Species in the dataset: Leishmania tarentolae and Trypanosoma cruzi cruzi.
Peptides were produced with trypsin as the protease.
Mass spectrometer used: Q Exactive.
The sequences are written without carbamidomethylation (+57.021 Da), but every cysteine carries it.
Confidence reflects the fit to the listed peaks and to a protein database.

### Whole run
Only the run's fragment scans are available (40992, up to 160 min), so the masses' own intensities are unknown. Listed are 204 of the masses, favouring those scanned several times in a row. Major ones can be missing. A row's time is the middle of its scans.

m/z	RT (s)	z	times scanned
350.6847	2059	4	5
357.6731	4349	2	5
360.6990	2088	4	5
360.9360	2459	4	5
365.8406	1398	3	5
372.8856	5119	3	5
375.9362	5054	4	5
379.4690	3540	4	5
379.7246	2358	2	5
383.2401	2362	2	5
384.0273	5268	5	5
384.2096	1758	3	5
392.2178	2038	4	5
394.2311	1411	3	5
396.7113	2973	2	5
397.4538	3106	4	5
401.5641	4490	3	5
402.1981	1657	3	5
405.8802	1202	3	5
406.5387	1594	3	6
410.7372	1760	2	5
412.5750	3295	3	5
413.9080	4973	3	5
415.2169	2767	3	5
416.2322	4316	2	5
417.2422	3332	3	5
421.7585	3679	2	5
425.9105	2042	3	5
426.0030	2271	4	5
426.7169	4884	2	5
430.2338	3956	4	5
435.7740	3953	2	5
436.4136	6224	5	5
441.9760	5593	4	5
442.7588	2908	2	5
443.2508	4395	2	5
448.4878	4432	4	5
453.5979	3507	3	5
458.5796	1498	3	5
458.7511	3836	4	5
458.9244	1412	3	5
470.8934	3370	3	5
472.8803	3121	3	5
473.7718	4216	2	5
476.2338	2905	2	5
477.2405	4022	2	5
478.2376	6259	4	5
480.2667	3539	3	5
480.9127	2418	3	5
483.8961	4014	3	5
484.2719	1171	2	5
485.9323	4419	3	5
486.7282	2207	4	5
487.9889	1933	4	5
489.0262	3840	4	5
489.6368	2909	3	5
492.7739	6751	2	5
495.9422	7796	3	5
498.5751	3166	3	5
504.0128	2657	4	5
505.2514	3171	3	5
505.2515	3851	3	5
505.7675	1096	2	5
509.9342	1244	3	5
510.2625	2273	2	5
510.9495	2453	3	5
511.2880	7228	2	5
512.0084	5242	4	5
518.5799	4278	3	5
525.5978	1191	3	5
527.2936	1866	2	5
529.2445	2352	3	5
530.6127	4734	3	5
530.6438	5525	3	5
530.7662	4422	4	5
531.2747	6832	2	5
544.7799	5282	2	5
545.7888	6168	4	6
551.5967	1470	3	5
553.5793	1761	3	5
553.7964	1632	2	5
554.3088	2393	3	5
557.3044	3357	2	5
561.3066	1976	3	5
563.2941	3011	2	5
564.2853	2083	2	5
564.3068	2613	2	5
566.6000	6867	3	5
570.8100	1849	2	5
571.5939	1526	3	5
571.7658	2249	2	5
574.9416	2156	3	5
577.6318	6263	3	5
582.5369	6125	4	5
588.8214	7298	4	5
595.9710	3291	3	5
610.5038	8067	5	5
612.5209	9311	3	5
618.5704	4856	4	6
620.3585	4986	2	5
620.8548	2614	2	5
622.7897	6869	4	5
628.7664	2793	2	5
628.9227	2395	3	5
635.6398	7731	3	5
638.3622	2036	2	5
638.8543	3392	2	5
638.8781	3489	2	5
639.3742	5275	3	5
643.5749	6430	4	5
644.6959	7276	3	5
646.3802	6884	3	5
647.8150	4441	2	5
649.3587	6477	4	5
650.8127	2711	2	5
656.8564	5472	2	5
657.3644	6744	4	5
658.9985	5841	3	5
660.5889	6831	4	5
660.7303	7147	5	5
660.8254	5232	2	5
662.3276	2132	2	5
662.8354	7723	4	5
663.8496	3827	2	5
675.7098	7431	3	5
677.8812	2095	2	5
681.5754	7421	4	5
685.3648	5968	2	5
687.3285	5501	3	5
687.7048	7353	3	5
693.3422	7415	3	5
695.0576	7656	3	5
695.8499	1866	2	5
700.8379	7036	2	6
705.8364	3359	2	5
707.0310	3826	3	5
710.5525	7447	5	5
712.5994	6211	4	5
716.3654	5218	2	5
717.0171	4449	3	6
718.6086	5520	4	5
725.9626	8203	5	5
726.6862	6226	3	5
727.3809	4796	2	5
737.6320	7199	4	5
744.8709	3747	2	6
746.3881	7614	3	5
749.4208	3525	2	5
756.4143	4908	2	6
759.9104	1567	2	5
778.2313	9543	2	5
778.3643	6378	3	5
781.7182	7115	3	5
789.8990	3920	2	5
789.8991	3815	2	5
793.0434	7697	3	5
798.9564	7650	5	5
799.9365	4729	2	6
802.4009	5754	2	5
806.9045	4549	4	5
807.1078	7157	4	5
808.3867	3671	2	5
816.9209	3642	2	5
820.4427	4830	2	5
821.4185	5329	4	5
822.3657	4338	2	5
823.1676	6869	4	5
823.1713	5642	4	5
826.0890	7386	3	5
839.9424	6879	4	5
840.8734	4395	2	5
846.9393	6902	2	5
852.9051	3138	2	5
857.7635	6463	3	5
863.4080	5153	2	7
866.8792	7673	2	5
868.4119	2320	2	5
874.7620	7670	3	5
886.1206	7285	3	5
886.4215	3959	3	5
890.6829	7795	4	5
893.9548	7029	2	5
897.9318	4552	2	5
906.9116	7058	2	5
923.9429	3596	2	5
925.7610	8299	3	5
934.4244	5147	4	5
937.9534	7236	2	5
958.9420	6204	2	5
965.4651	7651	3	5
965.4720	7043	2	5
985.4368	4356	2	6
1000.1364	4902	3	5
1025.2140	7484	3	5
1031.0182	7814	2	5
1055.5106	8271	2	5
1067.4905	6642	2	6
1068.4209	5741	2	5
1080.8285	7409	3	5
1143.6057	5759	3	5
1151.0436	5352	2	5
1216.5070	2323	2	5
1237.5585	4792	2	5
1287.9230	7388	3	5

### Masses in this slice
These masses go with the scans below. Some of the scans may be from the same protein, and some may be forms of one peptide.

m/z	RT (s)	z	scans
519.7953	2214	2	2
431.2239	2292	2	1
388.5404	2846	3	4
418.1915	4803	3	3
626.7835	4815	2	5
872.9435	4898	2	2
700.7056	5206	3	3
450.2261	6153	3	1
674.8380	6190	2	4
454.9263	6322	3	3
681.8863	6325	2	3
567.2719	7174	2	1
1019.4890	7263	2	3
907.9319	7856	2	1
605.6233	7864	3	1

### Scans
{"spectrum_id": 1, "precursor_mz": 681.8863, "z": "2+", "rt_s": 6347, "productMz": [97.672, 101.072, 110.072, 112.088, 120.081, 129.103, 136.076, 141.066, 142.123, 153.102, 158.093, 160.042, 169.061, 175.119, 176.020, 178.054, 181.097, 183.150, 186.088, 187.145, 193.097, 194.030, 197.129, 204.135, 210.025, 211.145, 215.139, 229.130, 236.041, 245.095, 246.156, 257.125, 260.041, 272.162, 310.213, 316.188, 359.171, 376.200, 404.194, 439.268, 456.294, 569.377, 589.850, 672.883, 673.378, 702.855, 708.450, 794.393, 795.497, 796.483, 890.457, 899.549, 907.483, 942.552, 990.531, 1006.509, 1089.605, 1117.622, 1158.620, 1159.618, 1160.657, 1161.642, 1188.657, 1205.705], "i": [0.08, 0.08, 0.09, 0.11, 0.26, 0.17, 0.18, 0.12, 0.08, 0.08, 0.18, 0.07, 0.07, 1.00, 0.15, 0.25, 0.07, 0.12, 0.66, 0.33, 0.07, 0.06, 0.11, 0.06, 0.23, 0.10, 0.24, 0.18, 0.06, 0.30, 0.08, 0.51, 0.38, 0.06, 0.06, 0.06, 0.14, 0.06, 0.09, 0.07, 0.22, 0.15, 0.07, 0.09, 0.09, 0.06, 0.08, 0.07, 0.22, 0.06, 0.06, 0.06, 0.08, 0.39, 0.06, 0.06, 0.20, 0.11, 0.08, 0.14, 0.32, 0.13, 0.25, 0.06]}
Annotation:
y(1) +R 175.119
y(2) +A 246.156
y(4) +PI 456.294
y(5) +L 569.377
b(2) +AN 186.088
b(3) +A 257.125
b(4) +F 404.194
b(7) +FSR 794.393
b(8) +L 907.483
b(10) +PI 1117.622
b(11) +A 1188.657
y(4)-NH3 439.268
y(6)-NH3 708.450
y(8)-NH3 942.552
y(10)-NH3 1160.657
b(2)-NH3 169.061
b(8)-NH3 890.457
a(2) 158.093
a(3) 229.130
a(4) 376.200
precursor-H2O++ 672.883
precursor-NH3++ 673.378
internal LP-CO 183.150
internal LP 211.145
R-NH3 immonium 112.088
F immonium 120.081
Likeliest peptide: ANAFFSRLPIAR 99%
Protein: Uncharacterized protein (LtaPh_2005800, A0A640KL05)

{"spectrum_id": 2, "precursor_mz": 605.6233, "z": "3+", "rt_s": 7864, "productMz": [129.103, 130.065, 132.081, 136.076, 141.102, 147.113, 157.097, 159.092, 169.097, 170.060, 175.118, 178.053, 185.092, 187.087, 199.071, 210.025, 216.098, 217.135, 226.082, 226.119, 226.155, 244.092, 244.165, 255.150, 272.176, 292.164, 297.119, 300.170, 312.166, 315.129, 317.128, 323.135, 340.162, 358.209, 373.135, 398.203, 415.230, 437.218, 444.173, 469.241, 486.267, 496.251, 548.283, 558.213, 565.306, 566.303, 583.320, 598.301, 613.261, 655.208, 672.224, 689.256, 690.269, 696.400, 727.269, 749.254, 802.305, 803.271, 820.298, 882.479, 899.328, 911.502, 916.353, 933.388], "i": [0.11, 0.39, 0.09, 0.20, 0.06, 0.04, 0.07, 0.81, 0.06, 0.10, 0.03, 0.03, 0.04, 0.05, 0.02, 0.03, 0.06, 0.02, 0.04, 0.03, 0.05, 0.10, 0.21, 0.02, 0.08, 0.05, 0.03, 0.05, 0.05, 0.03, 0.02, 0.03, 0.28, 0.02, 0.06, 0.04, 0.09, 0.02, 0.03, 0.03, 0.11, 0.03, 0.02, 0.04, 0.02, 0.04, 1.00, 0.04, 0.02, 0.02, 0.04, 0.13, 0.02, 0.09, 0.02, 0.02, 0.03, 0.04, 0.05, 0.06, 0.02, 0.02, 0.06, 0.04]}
Annotation:
y(1) +K 147.113
y(2) +P 244.165
y(3) +N 358.209
y(4) +G 415.230
y(5) +A 486.267
y(6) +P 583.320
y(6)++ 292.164
y(7) +I 696.400
y(8) +W 882.479
b(2) +NE 244.092
b(3) +E 373.135
b(4) +A 444.173
b(5) +N 558.213
b(6) +M 689.256
b(7) +M 820.298
b(8) +L 933.388
y(1)-H2O 129.103
y(2)-H2O 226.155
y(4)-NH3 398.203
y(5)-NH3 469.241
b(2)-H2O 226.082
b(6)-NH3 672.224
b(7)-NH3 803.271
b(8)-NH3 916.353
a(2) 216.098
internal PA-CO 141.102
internal PA 169.097
internal PAG 226.119
internal LW-CO 272.176
internal EAN-H2O 297.119
internal LW 300.170
internal EAN 315.129
internal ANM 317.128
internal PAGN 340.162
internal PAGNP 437.218
W immonium 159.092
Likeliest peptide: NEEANMMLWIPAGNPK 99%
Protein: Uncharacterized protein (LtaPh_2005800, A0A640KL05)

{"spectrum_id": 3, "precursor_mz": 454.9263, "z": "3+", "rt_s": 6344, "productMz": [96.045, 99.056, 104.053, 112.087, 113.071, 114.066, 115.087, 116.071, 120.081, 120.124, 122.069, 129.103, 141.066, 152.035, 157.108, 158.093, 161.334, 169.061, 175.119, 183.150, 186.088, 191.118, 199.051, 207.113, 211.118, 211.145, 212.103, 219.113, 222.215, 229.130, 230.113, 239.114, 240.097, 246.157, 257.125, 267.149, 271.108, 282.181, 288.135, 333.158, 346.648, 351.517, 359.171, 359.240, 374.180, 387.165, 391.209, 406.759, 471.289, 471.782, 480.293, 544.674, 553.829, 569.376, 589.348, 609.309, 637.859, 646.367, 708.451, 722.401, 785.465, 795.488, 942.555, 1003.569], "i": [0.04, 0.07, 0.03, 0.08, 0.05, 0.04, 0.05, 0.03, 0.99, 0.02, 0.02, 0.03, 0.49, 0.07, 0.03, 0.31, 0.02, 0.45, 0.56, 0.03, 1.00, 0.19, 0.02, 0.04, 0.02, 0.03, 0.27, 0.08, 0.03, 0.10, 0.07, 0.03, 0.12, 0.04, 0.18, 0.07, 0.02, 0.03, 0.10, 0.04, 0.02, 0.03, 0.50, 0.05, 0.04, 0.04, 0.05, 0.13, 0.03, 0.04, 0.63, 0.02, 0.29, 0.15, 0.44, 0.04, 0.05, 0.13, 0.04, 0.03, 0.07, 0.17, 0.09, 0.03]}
Same neutral mass as scan 1, in a different charge state and at about the same time. The peaks in common include that scan's b(2), b(3), y(1), y(2) and y(5).
Annotation:
y(1) +R 175.119
y(2) +A 246.157
y(3) +I 359.240
y(5) +LP 569.376
y(7)++ +SR 406.759
y(8)++ +F 480.293
y(9)++ +F 553.829
y(10)++ +A 589.348
y(11)++ +N 646.367
b(2) +AN 186.088
b(3) +A 257.125
y(1)-H2O 157.108
y(6)-NH3 708.451
y(7)-NH3 795.488
y(8)-NH3 942.555
y(8)-H2O++ 471.289
y(8)-NH3++ 471.782
y(11)-NH3++ 637.859
b(2)-NH3 169.061
b(3)-H2O 239.114
b(3)-NH3 240.097
b(4)-NH3 387.165
a(2) 158.093
a(3) 229.130
internal LP-CO 183.150
internal AF-CO 191.118
internal LP 211.145
internal AF 219.113
internal PIA 282.181
internal NAF 333.158
internal FSR 391.209
R-NH3 immonium 112.087
F immonium 120.081
Likeliest peptide: ANAFFSRLPIAR 99%
Protein: Uncharacterized protein (LtaPh_2005800, A0A640KL05)

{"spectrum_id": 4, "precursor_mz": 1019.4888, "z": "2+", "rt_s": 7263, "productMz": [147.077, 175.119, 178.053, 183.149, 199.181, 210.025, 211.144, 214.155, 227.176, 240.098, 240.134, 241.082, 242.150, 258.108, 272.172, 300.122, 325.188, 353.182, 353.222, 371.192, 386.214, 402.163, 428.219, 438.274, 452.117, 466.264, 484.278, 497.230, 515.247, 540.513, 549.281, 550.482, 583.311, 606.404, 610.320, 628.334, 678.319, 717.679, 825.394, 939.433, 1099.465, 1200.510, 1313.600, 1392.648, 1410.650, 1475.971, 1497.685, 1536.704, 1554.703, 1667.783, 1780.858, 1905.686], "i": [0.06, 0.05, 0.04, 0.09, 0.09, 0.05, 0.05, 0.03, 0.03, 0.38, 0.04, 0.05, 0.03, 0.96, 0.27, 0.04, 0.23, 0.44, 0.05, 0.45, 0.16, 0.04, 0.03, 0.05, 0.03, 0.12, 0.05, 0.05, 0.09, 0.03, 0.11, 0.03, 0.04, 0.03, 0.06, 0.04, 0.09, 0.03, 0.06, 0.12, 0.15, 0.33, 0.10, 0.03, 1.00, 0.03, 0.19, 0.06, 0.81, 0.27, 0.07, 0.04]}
Annotation:
y(1) +R 175.119
y(2) +P 272.172
y(3) +N 386.214
y(4) +Y 549.281
y(5) +E 678.319
y(6) +F 825.394
y(7) +N 939.433
y(8) +C 1099.465
y(9) +T 1200.510
y(10) +I 1313.600
y(11) +P 1410.650
y(12) +S 1497.685
y(13) +G 1554.703
y(14) +I 1667.783
y(15) +I 1780.858
b(2) +EQ 258.108
b(3) +I 371.192
b(4) +I 484.278
b(6) +GS 628.334
y(11)-H2O 1392.648
y(13)-H2O 1536.704
b(2)-H2O 240.098
b(2)-NH3 241.082
b(3)-H2O 353.182
b(4)-H2O 466.264
b(6)-H2O 610.320
internal PI-CO 183.149
internal II-CO 199.181
internal PI 211.144
internal QI-CO 214.155
internal II 227.176
internal QI 242.150
Likeliest peptide: EQIIGSPITCNFEYNPR 99%
Protein: Uncharacterized protein (LtaPh_2005800, A0A640KL05)

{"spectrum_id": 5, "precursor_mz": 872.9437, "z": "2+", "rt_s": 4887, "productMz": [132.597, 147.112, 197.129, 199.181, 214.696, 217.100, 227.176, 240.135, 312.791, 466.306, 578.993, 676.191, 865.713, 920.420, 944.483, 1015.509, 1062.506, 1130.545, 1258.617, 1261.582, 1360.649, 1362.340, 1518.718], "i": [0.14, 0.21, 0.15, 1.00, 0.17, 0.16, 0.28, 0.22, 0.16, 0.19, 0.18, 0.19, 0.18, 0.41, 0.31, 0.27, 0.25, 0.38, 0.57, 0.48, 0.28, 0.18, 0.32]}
Annotation:
y(1) +K 147.112
y(8) 944.483
y(9) +A 1015.509
y(10) +D 1130.545
y(11) +M 1261.582
y(12) +V 1360.649
y(14) +GT 1518.718
b(2) +LI 227.176
b(5)-H2O 466.306
a(2) 199.181
Likeliest peptide: LIGTVMDAHTEETSIK 90%
Protein: Uncharacterized protein (LtaPh_2005800, A0A640KL05)

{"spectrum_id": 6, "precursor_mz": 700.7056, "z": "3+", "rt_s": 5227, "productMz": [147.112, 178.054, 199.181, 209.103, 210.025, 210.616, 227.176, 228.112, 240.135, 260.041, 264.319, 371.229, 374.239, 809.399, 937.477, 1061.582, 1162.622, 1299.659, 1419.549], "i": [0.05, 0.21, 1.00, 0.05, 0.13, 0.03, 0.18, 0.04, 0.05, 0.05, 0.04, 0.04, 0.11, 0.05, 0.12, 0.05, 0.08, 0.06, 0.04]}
Annotation:
y(1) +K 147.112
y(4) +GGL 374.239
y(10) 1061.582
y(11) +T 1162.622
y(18)++ 937.477
b(2) +LI 227.176
a(2) 199.181
internal AH 209.103
internal IGTV 371.229
Likeliest peptide: LIGTVMDAHTEETSIKGGLK 90%
Protein: Uncharacterized protein (LtaPh_2005800, A0A640KL05)

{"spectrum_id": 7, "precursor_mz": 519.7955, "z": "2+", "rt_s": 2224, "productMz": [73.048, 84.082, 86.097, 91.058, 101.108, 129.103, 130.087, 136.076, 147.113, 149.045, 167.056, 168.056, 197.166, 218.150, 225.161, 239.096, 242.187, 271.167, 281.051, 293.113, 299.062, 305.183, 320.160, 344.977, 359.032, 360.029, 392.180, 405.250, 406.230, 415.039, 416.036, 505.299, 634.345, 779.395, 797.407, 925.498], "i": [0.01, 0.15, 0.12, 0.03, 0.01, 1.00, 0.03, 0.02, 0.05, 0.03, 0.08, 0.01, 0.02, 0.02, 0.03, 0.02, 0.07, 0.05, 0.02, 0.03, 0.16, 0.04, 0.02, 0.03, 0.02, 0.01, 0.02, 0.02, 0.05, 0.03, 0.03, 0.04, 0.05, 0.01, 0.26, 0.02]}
Annotation:
y(1) +K 147.113
y(2) +A 218.150
y(3) +S 305.183
y(4) +T 406.230
y(5) +V 505.299
y(6) +E 634.345
y(7) +Y 797.407
y(8) +K 925.498
b(2) +LK 242.187
b(3) +Y 405.250
y(1)-H2O 129.103
y(1)-NH3 130.087
y(7)-H2O 779.395
b(2)-NH3 225.161
internal YEV 392.180
K-NH3 immonium 84.082
L/I immonium 86.097
K immonium 101.108
Y immonium 136.076
Likeliest peptide: LKYEVTSAK 99%
Protein: Uncharacterized protein (LtaPh_2005800, A0A640KL05)

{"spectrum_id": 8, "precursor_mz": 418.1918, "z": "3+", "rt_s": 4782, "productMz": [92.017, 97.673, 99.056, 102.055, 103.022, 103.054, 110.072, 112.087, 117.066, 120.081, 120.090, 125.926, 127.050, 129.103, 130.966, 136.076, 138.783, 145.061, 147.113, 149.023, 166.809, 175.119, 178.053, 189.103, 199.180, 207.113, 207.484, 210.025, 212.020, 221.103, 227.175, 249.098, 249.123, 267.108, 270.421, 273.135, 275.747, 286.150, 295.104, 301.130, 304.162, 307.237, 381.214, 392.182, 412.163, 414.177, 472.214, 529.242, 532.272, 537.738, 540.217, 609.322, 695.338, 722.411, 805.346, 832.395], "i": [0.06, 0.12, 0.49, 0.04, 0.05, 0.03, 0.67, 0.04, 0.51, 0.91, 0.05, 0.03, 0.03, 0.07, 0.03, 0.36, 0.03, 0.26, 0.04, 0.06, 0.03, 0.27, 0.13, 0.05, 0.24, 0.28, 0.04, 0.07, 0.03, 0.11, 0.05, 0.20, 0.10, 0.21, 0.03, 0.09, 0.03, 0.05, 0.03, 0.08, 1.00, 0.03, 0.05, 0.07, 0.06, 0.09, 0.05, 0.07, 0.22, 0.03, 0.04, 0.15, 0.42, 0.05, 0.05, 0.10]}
Annotation:
y(1) +R 175.119
y(2) +E 304.162
y(4) +LD 532.272
y(5) +Y 695.338
y(6) +H 832.395
b(2) +GS 145.061
y(2)-H2O 286.150
y(7)-H2O++ 472.214
b(2)-H2O 127.050
b(5)-H2O 540.217
a(2) 117.066
internal EH-H2O 249.098
internal EH 267.108
internal HY-CO 273.135
internal HY 301.130
internal YLD 392.182
internal FEH 414.177
internal HYLD 529.242
E immonium 102.055
H immonium 110.072
R-NH3 immonium 112.087
F immonium 120.081
Y immonium 136.076
Likeliest peptide: GSFEHYLDER 99%
Protein: Uncharacterized protein (LtaPh_2005800, A0A640KL05)

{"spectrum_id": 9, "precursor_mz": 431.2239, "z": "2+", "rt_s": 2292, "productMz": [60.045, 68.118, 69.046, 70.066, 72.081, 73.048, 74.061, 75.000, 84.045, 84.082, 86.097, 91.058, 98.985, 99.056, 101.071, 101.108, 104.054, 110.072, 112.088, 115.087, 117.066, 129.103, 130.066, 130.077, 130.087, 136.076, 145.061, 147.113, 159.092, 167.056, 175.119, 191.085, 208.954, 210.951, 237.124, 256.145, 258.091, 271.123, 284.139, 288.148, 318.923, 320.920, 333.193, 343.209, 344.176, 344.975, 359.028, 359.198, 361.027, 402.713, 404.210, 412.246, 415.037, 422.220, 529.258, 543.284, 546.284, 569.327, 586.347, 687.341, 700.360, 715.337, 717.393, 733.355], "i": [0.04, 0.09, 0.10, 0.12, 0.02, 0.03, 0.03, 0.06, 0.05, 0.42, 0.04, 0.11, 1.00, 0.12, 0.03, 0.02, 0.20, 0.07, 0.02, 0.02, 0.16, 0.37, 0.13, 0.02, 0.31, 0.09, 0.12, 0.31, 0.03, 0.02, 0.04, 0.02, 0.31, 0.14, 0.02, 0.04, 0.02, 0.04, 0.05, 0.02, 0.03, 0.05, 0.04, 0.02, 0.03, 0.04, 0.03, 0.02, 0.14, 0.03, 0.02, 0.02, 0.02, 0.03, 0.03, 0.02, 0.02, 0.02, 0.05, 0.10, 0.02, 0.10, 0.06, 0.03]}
Annotation:
y(1) +K 147.113
y(2) +W 333.193
y(4) +RP 586.347
y(5) +M 717.393
y(5)++ 359.198
y(6)++ +S 402.713
b(2) +GS 145.061
b(5) +MRP 529.258
b(6) +W 715.337
y(1)-H2O 129.103
y(1)-NH3 130.087
y(4)-NH3 569.327
y(5)-NH3 700.360
b(3)-H2O 258.091
a(2) 117.066
a(6) 687.341
precursor-H2O++ 422.220
S immonium 60.045
P immonium 70.066
K-NH3 immonium 84.082
K immonium 101.108
M immonium 104.054
R-NH3 immonium 112.088
W immonium 159.092
Likeliest peptide: GSMRPWK 70%
Protein: Uncharacterized protein (LtaPh_2005800, A0A640KL05), if the peptide is right

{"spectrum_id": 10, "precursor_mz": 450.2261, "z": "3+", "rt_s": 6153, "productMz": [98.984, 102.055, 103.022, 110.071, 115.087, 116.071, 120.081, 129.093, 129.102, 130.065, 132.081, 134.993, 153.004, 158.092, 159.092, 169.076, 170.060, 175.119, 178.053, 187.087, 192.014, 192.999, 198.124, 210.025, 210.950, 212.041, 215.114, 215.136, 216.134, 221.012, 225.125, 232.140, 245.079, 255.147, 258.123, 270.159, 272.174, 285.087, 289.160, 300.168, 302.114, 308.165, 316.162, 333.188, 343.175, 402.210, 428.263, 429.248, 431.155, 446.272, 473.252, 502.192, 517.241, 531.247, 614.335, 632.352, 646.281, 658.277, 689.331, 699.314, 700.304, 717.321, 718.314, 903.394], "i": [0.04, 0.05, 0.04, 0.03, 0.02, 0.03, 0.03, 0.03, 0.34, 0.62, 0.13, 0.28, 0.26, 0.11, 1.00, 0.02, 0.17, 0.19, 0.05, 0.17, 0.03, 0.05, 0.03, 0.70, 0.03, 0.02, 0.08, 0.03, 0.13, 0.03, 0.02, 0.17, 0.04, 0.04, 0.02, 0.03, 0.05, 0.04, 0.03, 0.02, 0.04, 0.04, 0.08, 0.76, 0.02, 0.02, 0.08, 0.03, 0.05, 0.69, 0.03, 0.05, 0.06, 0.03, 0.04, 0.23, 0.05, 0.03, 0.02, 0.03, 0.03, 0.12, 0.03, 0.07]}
Annotation:
y(1) +R 175.119
y(2) +G 232.140
y(3) +T 333.188
y(4) +L 446.272
y(5) +W 632.352
b(2) +SK 216.134
b(3) +W 402.210
b(4) +D 517.241
b(5) +E 646.281
b(6) +A 717.321
b(7) +W 903.394
y(1)-NH3 158.092
y(2)-NH3 215.114
y(3)-NH3 316.162
y(4)-H2O 428.263
y(4)-NH3 429.248
y(5)-H2O 614.335
y(5)-NH3++ 308.165
b(2)-H2O 198.124
b(6)-H2O 699.314
internal DE 245.079
internal AW 258.123
internal WL-CO 272.174
internal WL 300.168
internal WD 302.114
internal WDE 431.155
internal WDEA 502.192
E immonium 102.055
W immonium 159.092
Likeliest peptide: SKWDEAWLTGR 99%
Protein: Uncharacterized protein (LtaPh_2005800, A0A640KL05)

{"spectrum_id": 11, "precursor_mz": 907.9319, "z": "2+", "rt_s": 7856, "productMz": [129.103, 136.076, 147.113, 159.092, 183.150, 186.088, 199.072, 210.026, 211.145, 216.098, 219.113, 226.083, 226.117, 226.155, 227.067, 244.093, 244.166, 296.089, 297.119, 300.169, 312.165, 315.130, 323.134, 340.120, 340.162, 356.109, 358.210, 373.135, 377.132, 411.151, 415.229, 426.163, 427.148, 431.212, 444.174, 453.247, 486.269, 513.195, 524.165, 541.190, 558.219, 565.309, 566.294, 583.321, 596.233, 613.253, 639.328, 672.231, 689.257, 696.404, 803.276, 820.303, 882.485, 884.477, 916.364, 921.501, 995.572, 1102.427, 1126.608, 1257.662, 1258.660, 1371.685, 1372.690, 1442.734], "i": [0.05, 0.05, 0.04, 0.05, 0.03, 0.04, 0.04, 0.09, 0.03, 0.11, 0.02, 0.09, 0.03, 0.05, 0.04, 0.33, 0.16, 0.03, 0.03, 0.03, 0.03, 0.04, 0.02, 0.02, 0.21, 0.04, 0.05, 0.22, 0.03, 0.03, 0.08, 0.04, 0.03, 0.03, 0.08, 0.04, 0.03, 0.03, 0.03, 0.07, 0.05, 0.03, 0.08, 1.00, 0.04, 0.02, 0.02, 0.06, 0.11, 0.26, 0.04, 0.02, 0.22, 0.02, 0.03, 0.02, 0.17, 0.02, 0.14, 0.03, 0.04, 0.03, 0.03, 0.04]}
The same neutral mass as scan 2, at another charge and at about the same time. Shared peaks include that scan's y(1), y(2), y(3), y(4), y(5), y(6), y(7) and y(8).
Annotation:
y(1) +K 147.113
y(2) +P 244.166
y(3) +N 358.210
y(4) +G 415.229
y(5) +A 486.269
y(6) +P 583.321
y(7) +I 696.404
y(8) +W 882.485
y(9) +L 995.572
y(10) +M 1126.608
y(11) +M 1257.662
y(12) +N 1371.685
y(13) +A 1442.734
b(2) +NE 244.093
b(3) +E 373.135
b(4) +A 444.174
b(5) +N 558.219
b(6) +M 689.257
b(7) +M 820.303
y(1)-H2O 129.103
y(2)-H2O 226.155
y(6)-NH3 566.294
b(2)-H2O 226.083
b(2)-NH3 227.067
b(3)-NH3 356.109
b(4)-H2O 426.163
b(4)-NH3 427.148
b(5)-NH3 541.190
b(6)-NH3 672.231
b(7)-NH3 803.276
b(8)-NH3 916.364
b(9)-NH3 1102.427
a(2) 216.098
internal IP-CO 183.150
internal AN 186.088
internal IP 211.145
internal PAG 226.117
internal EAN-H2O 297.119
internal LW 300.169
internal EAN 315.130
internal PAGN 340.162
internal NMM 377.132
internal MLW 431.212
W immonium 159.092
y(11) iso1 1258.660
y(12) iso1 1372.690
Likeliest peptide: NEEANMMLWIPAGNPK 99%
Protein: Uncharacterized protein (LtaPh_2005800, A0A640KL05)

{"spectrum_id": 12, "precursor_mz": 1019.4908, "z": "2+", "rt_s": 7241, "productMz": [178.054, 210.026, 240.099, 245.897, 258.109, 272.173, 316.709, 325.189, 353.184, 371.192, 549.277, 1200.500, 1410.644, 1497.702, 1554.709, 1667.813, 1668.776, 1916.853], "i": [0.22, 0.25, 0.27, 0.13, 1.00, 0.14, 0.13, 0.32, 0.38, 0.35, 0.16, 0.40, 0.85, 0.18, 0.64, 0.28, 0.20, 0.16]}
The same precursor as scan 4 and at about the same time. Shared peaks include that scan's b(3), y(2), y(4), y(9), y(11), y(12), y(13) and y(14).
Annotation:
y(2) +PR 272.173
y(4) +YN 549.277
y(9) 1200.500
y(11) +PI 1410.644
y(12) +S 1497.702
y(13) +G 1554.709
y(14) +I 1667.813
b(2) +EQ 258.109
b(3) +I 371.192
b(2)-H2O 240.099
b(3)-H2O 353.184
Likeliest peptide: EQIIGSPITCNFEYNPR 99%
Protein: Uncharacterized protein (LtaPh_2005800, A0A640KL05)

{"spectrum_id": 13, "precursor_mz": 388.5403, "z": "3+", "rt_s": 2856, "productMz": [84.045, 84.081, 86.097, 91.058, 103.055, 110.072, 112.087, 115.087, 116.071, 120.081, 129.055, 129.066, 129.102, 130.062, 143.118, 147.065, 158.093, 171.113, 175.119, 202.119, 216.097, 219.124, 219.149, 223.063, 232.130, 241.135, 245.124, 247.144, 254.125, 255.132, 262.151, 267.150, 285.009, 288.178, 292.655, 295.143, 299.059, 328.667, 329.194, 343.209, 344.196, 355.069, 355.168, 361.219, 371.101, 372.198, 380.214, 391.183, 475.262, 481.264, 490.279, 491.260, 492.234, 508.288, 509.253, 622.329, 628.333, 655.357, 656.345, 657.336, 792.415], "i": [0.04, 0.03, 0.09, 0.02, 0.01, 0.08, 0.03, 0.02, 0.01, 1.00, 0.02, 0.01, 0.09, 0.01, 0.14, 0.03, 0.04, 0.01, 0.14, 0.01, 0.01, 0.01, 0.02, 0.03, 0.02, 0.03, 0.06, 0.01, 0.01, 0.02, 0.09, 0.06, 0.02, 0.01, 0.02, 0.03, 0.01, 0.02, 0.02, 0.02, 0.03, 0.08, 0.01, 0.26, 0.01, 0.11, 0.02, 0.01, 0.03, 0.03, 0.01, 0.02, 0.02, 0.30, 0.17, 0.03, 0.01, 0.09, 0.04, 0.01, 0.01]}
Annotation:
y(1) +R 175.119
y(2) +S 262.151
y(3) +V 361.219
y(4) +F 508.288
y(5) +F 655.357
y(6) +H 792.415
b(2) +TN 216.097
b(3) +R 372.198
b(4) +H 509.253
b(4)++ 255.132
b(5)++ +F 328.667
y(1)-NH3 158.093
y(2)-NH3 245.124
y(3)-H2O 343.209
y(3)-NH3 344.196
y(4)-H2O 490.279
y(4)-NH3 491.260
b(3)-NH3 355.168
b(4)-NH3 492.234
a(4) 481.264
internal FV-CO 219.149
internal FV 247.144
internal FF-CO 267.150
internal FF 295.143
H immonium 110.072
R-NH3 immonium 112.087
F immonium 120.081
Likeliest peptide: TNRHFFVSR 99%
Protein: Uncharacterized protein (LtaPh_2005800, A0A640KL05)

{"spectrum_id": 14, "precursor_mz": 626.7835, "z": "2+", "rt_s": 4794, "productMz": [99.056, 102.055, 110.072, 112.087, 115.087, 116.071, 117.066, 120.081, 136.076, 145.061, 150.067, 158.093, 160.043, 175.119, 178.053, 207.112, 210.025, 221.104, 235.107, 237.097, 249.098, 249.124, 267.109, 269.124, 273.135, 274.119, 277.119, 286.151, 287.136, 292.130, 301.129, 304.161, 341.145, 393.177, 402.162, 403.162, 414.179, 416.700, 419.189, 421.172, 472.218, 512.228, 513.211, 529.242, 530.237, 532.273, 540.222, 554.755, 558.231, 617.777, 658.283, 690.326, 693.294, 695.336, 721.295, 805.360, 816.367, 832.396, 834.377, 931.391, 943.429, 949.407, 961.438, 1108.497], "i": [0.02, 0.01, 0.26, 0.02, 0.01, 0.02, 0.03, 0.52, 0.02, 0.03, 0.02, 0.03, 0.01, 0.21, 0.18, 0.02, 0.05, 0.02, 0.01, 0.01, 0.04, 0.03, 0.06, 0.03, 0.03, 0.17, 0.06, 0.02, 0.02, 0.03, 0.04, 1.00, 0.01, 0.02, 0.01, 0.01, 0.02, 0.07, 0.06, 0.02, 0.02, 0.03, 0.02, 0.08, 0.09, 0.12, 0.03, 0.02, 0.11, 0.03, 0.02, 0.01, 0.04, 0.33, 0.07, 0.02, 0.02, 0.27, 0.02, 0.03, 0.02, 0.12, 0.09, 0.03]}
The same neutral mass as scan 8, at another charge and at about the same time. Recurring here: scan 8's b(2), y(1), y(2), y(4), y(5) and y(6).
Annotation:
y(1) +R 175.119
y(2) +E 304.161
y(3) +D 419.189
y(4) +L 532.273
y(5) +Y 695.336
y(6) +H 832.396
y(6)++ 416.700
y(7) +E 961.438
y(8) +F 1108.497
y(8)++ 554.755
b(2) +GS 145.061
b(3) +F 292.130
b(4) +E 421.172
b(5) +H 558.231
b(6) +Y 721.295
b(7) +L 834.377
b(8) +D 949.407
y(1)-NH3 158.093
y(2)-H2O 286.151
y(2)-NH3 287.136
y(3)-NH3 402.162
y(7)-H2O 943.429
y(7)-H2O++ 472.218
b(3)-H2O 274.119
b(4)-H2O 403.162
b(5)-H2O 540.222
b(7)-H2O 816.367
b(8)-H2O 931.391
a(2) 117.066
a(4) 393.177
a(5) 530.237
precursor-H2O++ 617.777
internal SF-CO 207.112
internal SF 235.107
internal EH-H2O 249.098
internal FE-CO 249.124
internal EH 267.109
internal HY-CO 273.135
internal FE 277.119
internal HY 301.129
internal FEH 414.179
internal HYLD 529.242
E immonium 102.055
H immonium 110.072
R-NH3 immonium 112.087
F immonium 120.081
Y immonium 136.076
Likeliest peptide: GSFEHYLDER 99%
Protein: Uncharacterized protein (LtaPh_2005800, A0A640KL05)

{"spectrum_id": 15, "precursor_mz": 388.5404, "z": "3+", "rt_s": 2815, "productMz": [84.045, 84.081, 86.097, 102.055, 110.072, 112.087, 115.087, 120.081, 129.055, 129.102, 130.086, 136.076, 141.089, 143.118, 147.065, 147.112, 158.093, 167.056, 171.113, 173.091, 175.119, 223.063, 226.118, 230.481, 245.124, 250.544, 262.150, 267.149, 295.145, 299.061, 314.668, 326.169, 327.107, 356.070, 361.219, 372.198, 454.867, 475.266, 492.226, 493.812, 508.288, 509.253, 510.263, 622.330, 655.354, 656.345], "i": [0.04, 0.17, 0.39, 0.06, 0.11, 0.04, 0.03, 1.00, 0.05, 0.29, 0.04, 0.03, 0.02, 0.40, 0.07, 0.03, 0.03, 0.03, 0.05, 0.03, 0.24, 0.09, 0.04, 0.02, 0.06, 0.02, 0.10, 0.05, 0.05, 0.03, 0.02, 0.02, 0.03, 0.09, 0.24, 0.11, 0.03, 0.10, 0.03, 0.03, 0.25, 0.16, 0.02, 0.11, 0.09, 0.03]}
The same precursor as scan 13. Shared peaks include that scan's b(3), b(4), y(1), y(2), y(3), y(4) and y(5).
Annotation:
y(1) +R 175.119
y(2) +S 262.150
y(3) +V 361.219
y(4) +F 508.288
y(5) +F 655.354
b(3) +TNR 372.198
b(4) +H 509.253
y(1)-NH3 158.093
y(2)-NH3 245.124
b(4)-NH3 492.226
internal FF-CO 267.149
internal FF 295.145
H immonium 110.072
R-NH3 immonium 112.087
F immonium 120.081
Likeliest peptide: TNRHFFVSR 99%
Protein: Uncharacterized protein (LtaPh_2005800, A0A640KL05)

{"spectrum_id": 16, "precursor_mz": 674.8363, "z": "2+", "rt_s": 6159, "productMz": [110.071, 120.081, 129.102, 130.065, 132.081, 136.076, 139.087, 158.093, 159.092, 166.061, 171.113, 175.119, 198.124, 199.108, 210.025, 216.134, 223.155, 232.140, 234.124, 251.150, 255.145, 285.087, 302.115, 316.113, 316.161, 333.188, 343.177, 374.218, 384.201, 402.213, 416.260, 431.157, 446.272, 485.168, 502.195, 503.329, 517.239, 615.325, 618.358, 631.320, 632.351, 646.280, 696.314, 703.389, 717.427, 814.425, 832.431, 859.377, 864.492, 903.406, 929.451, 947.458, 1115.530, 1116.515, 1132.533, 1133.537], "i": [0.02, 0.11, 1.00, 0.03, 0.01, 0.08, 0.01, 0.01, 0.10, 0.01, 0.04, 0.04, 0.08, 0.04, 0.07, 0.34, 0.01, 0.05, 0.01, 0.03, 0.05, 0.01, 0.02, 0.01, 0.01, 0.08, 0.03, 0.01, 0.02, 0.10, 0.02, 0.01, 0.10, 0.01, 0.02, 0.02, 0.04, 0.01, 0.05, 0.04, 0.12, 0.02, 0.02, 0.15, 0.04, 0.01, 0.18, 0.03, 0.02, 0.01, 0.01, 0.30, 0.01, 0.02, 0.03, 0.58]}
Same neutral mass as scan 10, at another charge and at about the same time. The peaks in common include that scan's b(4), b(5), b(7), y(1), y(2), y(3), y(4) and y(5).
Annotation:
y(1) +R 175.119
y(2) +G 232.140
y(3) +T 333.188
y(4) +L 446.272
y(5) +W 632.351
y(6) +A 703.389
y(7) +E 832.431
y(8) +D 947.458
y(9) +W 1133.537
y(10)++ +K 631.320
b(2) +SK 216.134
b(3) +W 402.213
b(4) +D 517.239
b(5) +E 646.280
b(7) +AW 903.406
y(1)-NH3 158.093
y(3)-NH3 316.161
y(5)-NH3 615.325
y(7)-H2O 814.425
y(8)-H2O 929.451
y(9)-H2O 1115.530
y(9)-NH3 1116.515
b(2)-H2O 198.124
b(2)-NH3 199.108
b(3)-H2O 384.201
a(3) 374.218
internal WD 302.115
internal DEA 316.113
internal WDE 431.157
internal WDEA 502.195
W immonium 159.092
Likeliest peptide: SKWDEAWLTGR 99%
Protein: Uncharacterized protein (LtaPh_2005800, A0A640KL05)

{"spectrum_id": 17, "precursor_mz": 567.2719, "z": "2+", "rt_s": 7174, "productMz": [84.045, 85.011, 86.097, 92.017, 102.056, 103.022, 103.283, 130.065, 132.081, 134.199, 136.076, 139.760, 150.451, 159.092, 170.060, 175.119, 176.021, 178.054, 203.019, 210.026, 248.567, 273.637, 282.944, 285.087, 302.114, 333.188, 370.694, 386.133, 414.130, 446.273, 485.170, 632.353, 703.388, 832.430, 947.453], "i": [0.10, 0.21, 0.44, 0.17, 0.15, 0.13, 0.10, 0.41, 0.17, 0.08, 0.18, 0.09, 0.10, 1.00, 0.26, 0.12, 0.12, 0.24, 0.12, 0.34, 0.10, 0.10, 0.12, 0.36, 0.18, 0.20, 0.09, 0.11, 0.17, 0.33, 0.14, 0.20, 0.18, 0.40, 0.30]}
Relative to scan 10, this peptide measures about 215.13 Da lighter. Recurring here: that scan's y(1), y(3), y(4) and y(5). Moved by the same mass: that scan's b(4) to 302.114 (b(2) here).
Annotation:
y(1) +R 175.119
y(3) +TG 333.188
y(4) +L 446.273
y(5) +W 632.353
y(6) +A 703.388
y(7) +E 832.430
y(8) +D 947.453
b(2) +WD 302.114
E-H2O immonium 84.045
L/I immonium 86.097
E immonium 102.056
W immonium 159.092
Likeliest peptide: WDEAWLTGR 99%
Protein: Uncharacterized protein (LtaPh_2005800, A0A640KL05)

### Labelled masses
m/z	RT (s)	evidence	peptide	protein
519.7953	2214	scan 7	LKYEVTSAK	Uncharacterized protein (A0A640KL05)
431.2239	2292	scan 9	GSMRPWK (uncertain)	Uncharacterized protein (A0A640KL05), if the peptide is right
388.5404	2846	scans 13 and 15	TNRHFFVSR	Uncharacterized protein (A0A640KL05)
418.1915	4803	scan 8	GSFEHYLDER	Uncharacterized protein (A0A640KL05)
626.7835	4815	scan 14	GSFEHYLDER	Uncharacterized protein (A0A640KL05)
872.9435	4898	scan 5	LIGTVMDAHTEETSIK	Uncharacterized protein (A0A640KL05)
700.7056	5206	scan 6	LIGTVMDAHTEETSIKGGLK	Uncharacterized protein (A0A640KL05)
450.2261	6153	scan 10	SKWDEAWLTGR	Uncharacterized protein (A0A640KL05)
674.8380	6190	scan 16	SKWDEAWLTGR	Uncharacterized protein (A0A640KL05)
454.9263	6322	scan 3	ANAFFSRLPIAR	Uncharacterized protein (A0A640KL05)
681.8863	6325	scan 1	ANAFFSRLPIAR	Uncharacterized protein (A0A640KL05)
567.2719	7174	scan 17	WDEAWLTGR	Uncharacterized protein (A0A640KL05)
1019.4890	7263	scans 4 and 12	EQIIGSPITCNFEYNPR	Uncharacterized protein (A0A640KL05)
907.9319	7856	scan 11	NEEANMMLWIPAGNPK	Uncharacterized protein (A0A640KL05)
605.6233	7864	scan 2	NEEANMMLWIPAGNPK	Uncharacterized protein (A0A640KL05)

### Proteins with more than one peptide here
- Scans 1, 2, 3, 4, 5, 6, 7, 8, 10, 11, 12, 13, 14, 15, 16 and 17: 10 peptides of Uncharacterized protein (LtaPh_2005800, A0A640KL05). These scans cover residues 8-28, 51-67, 71-90 and 95-140 of its 144 residues. Scan 9 may belong here too.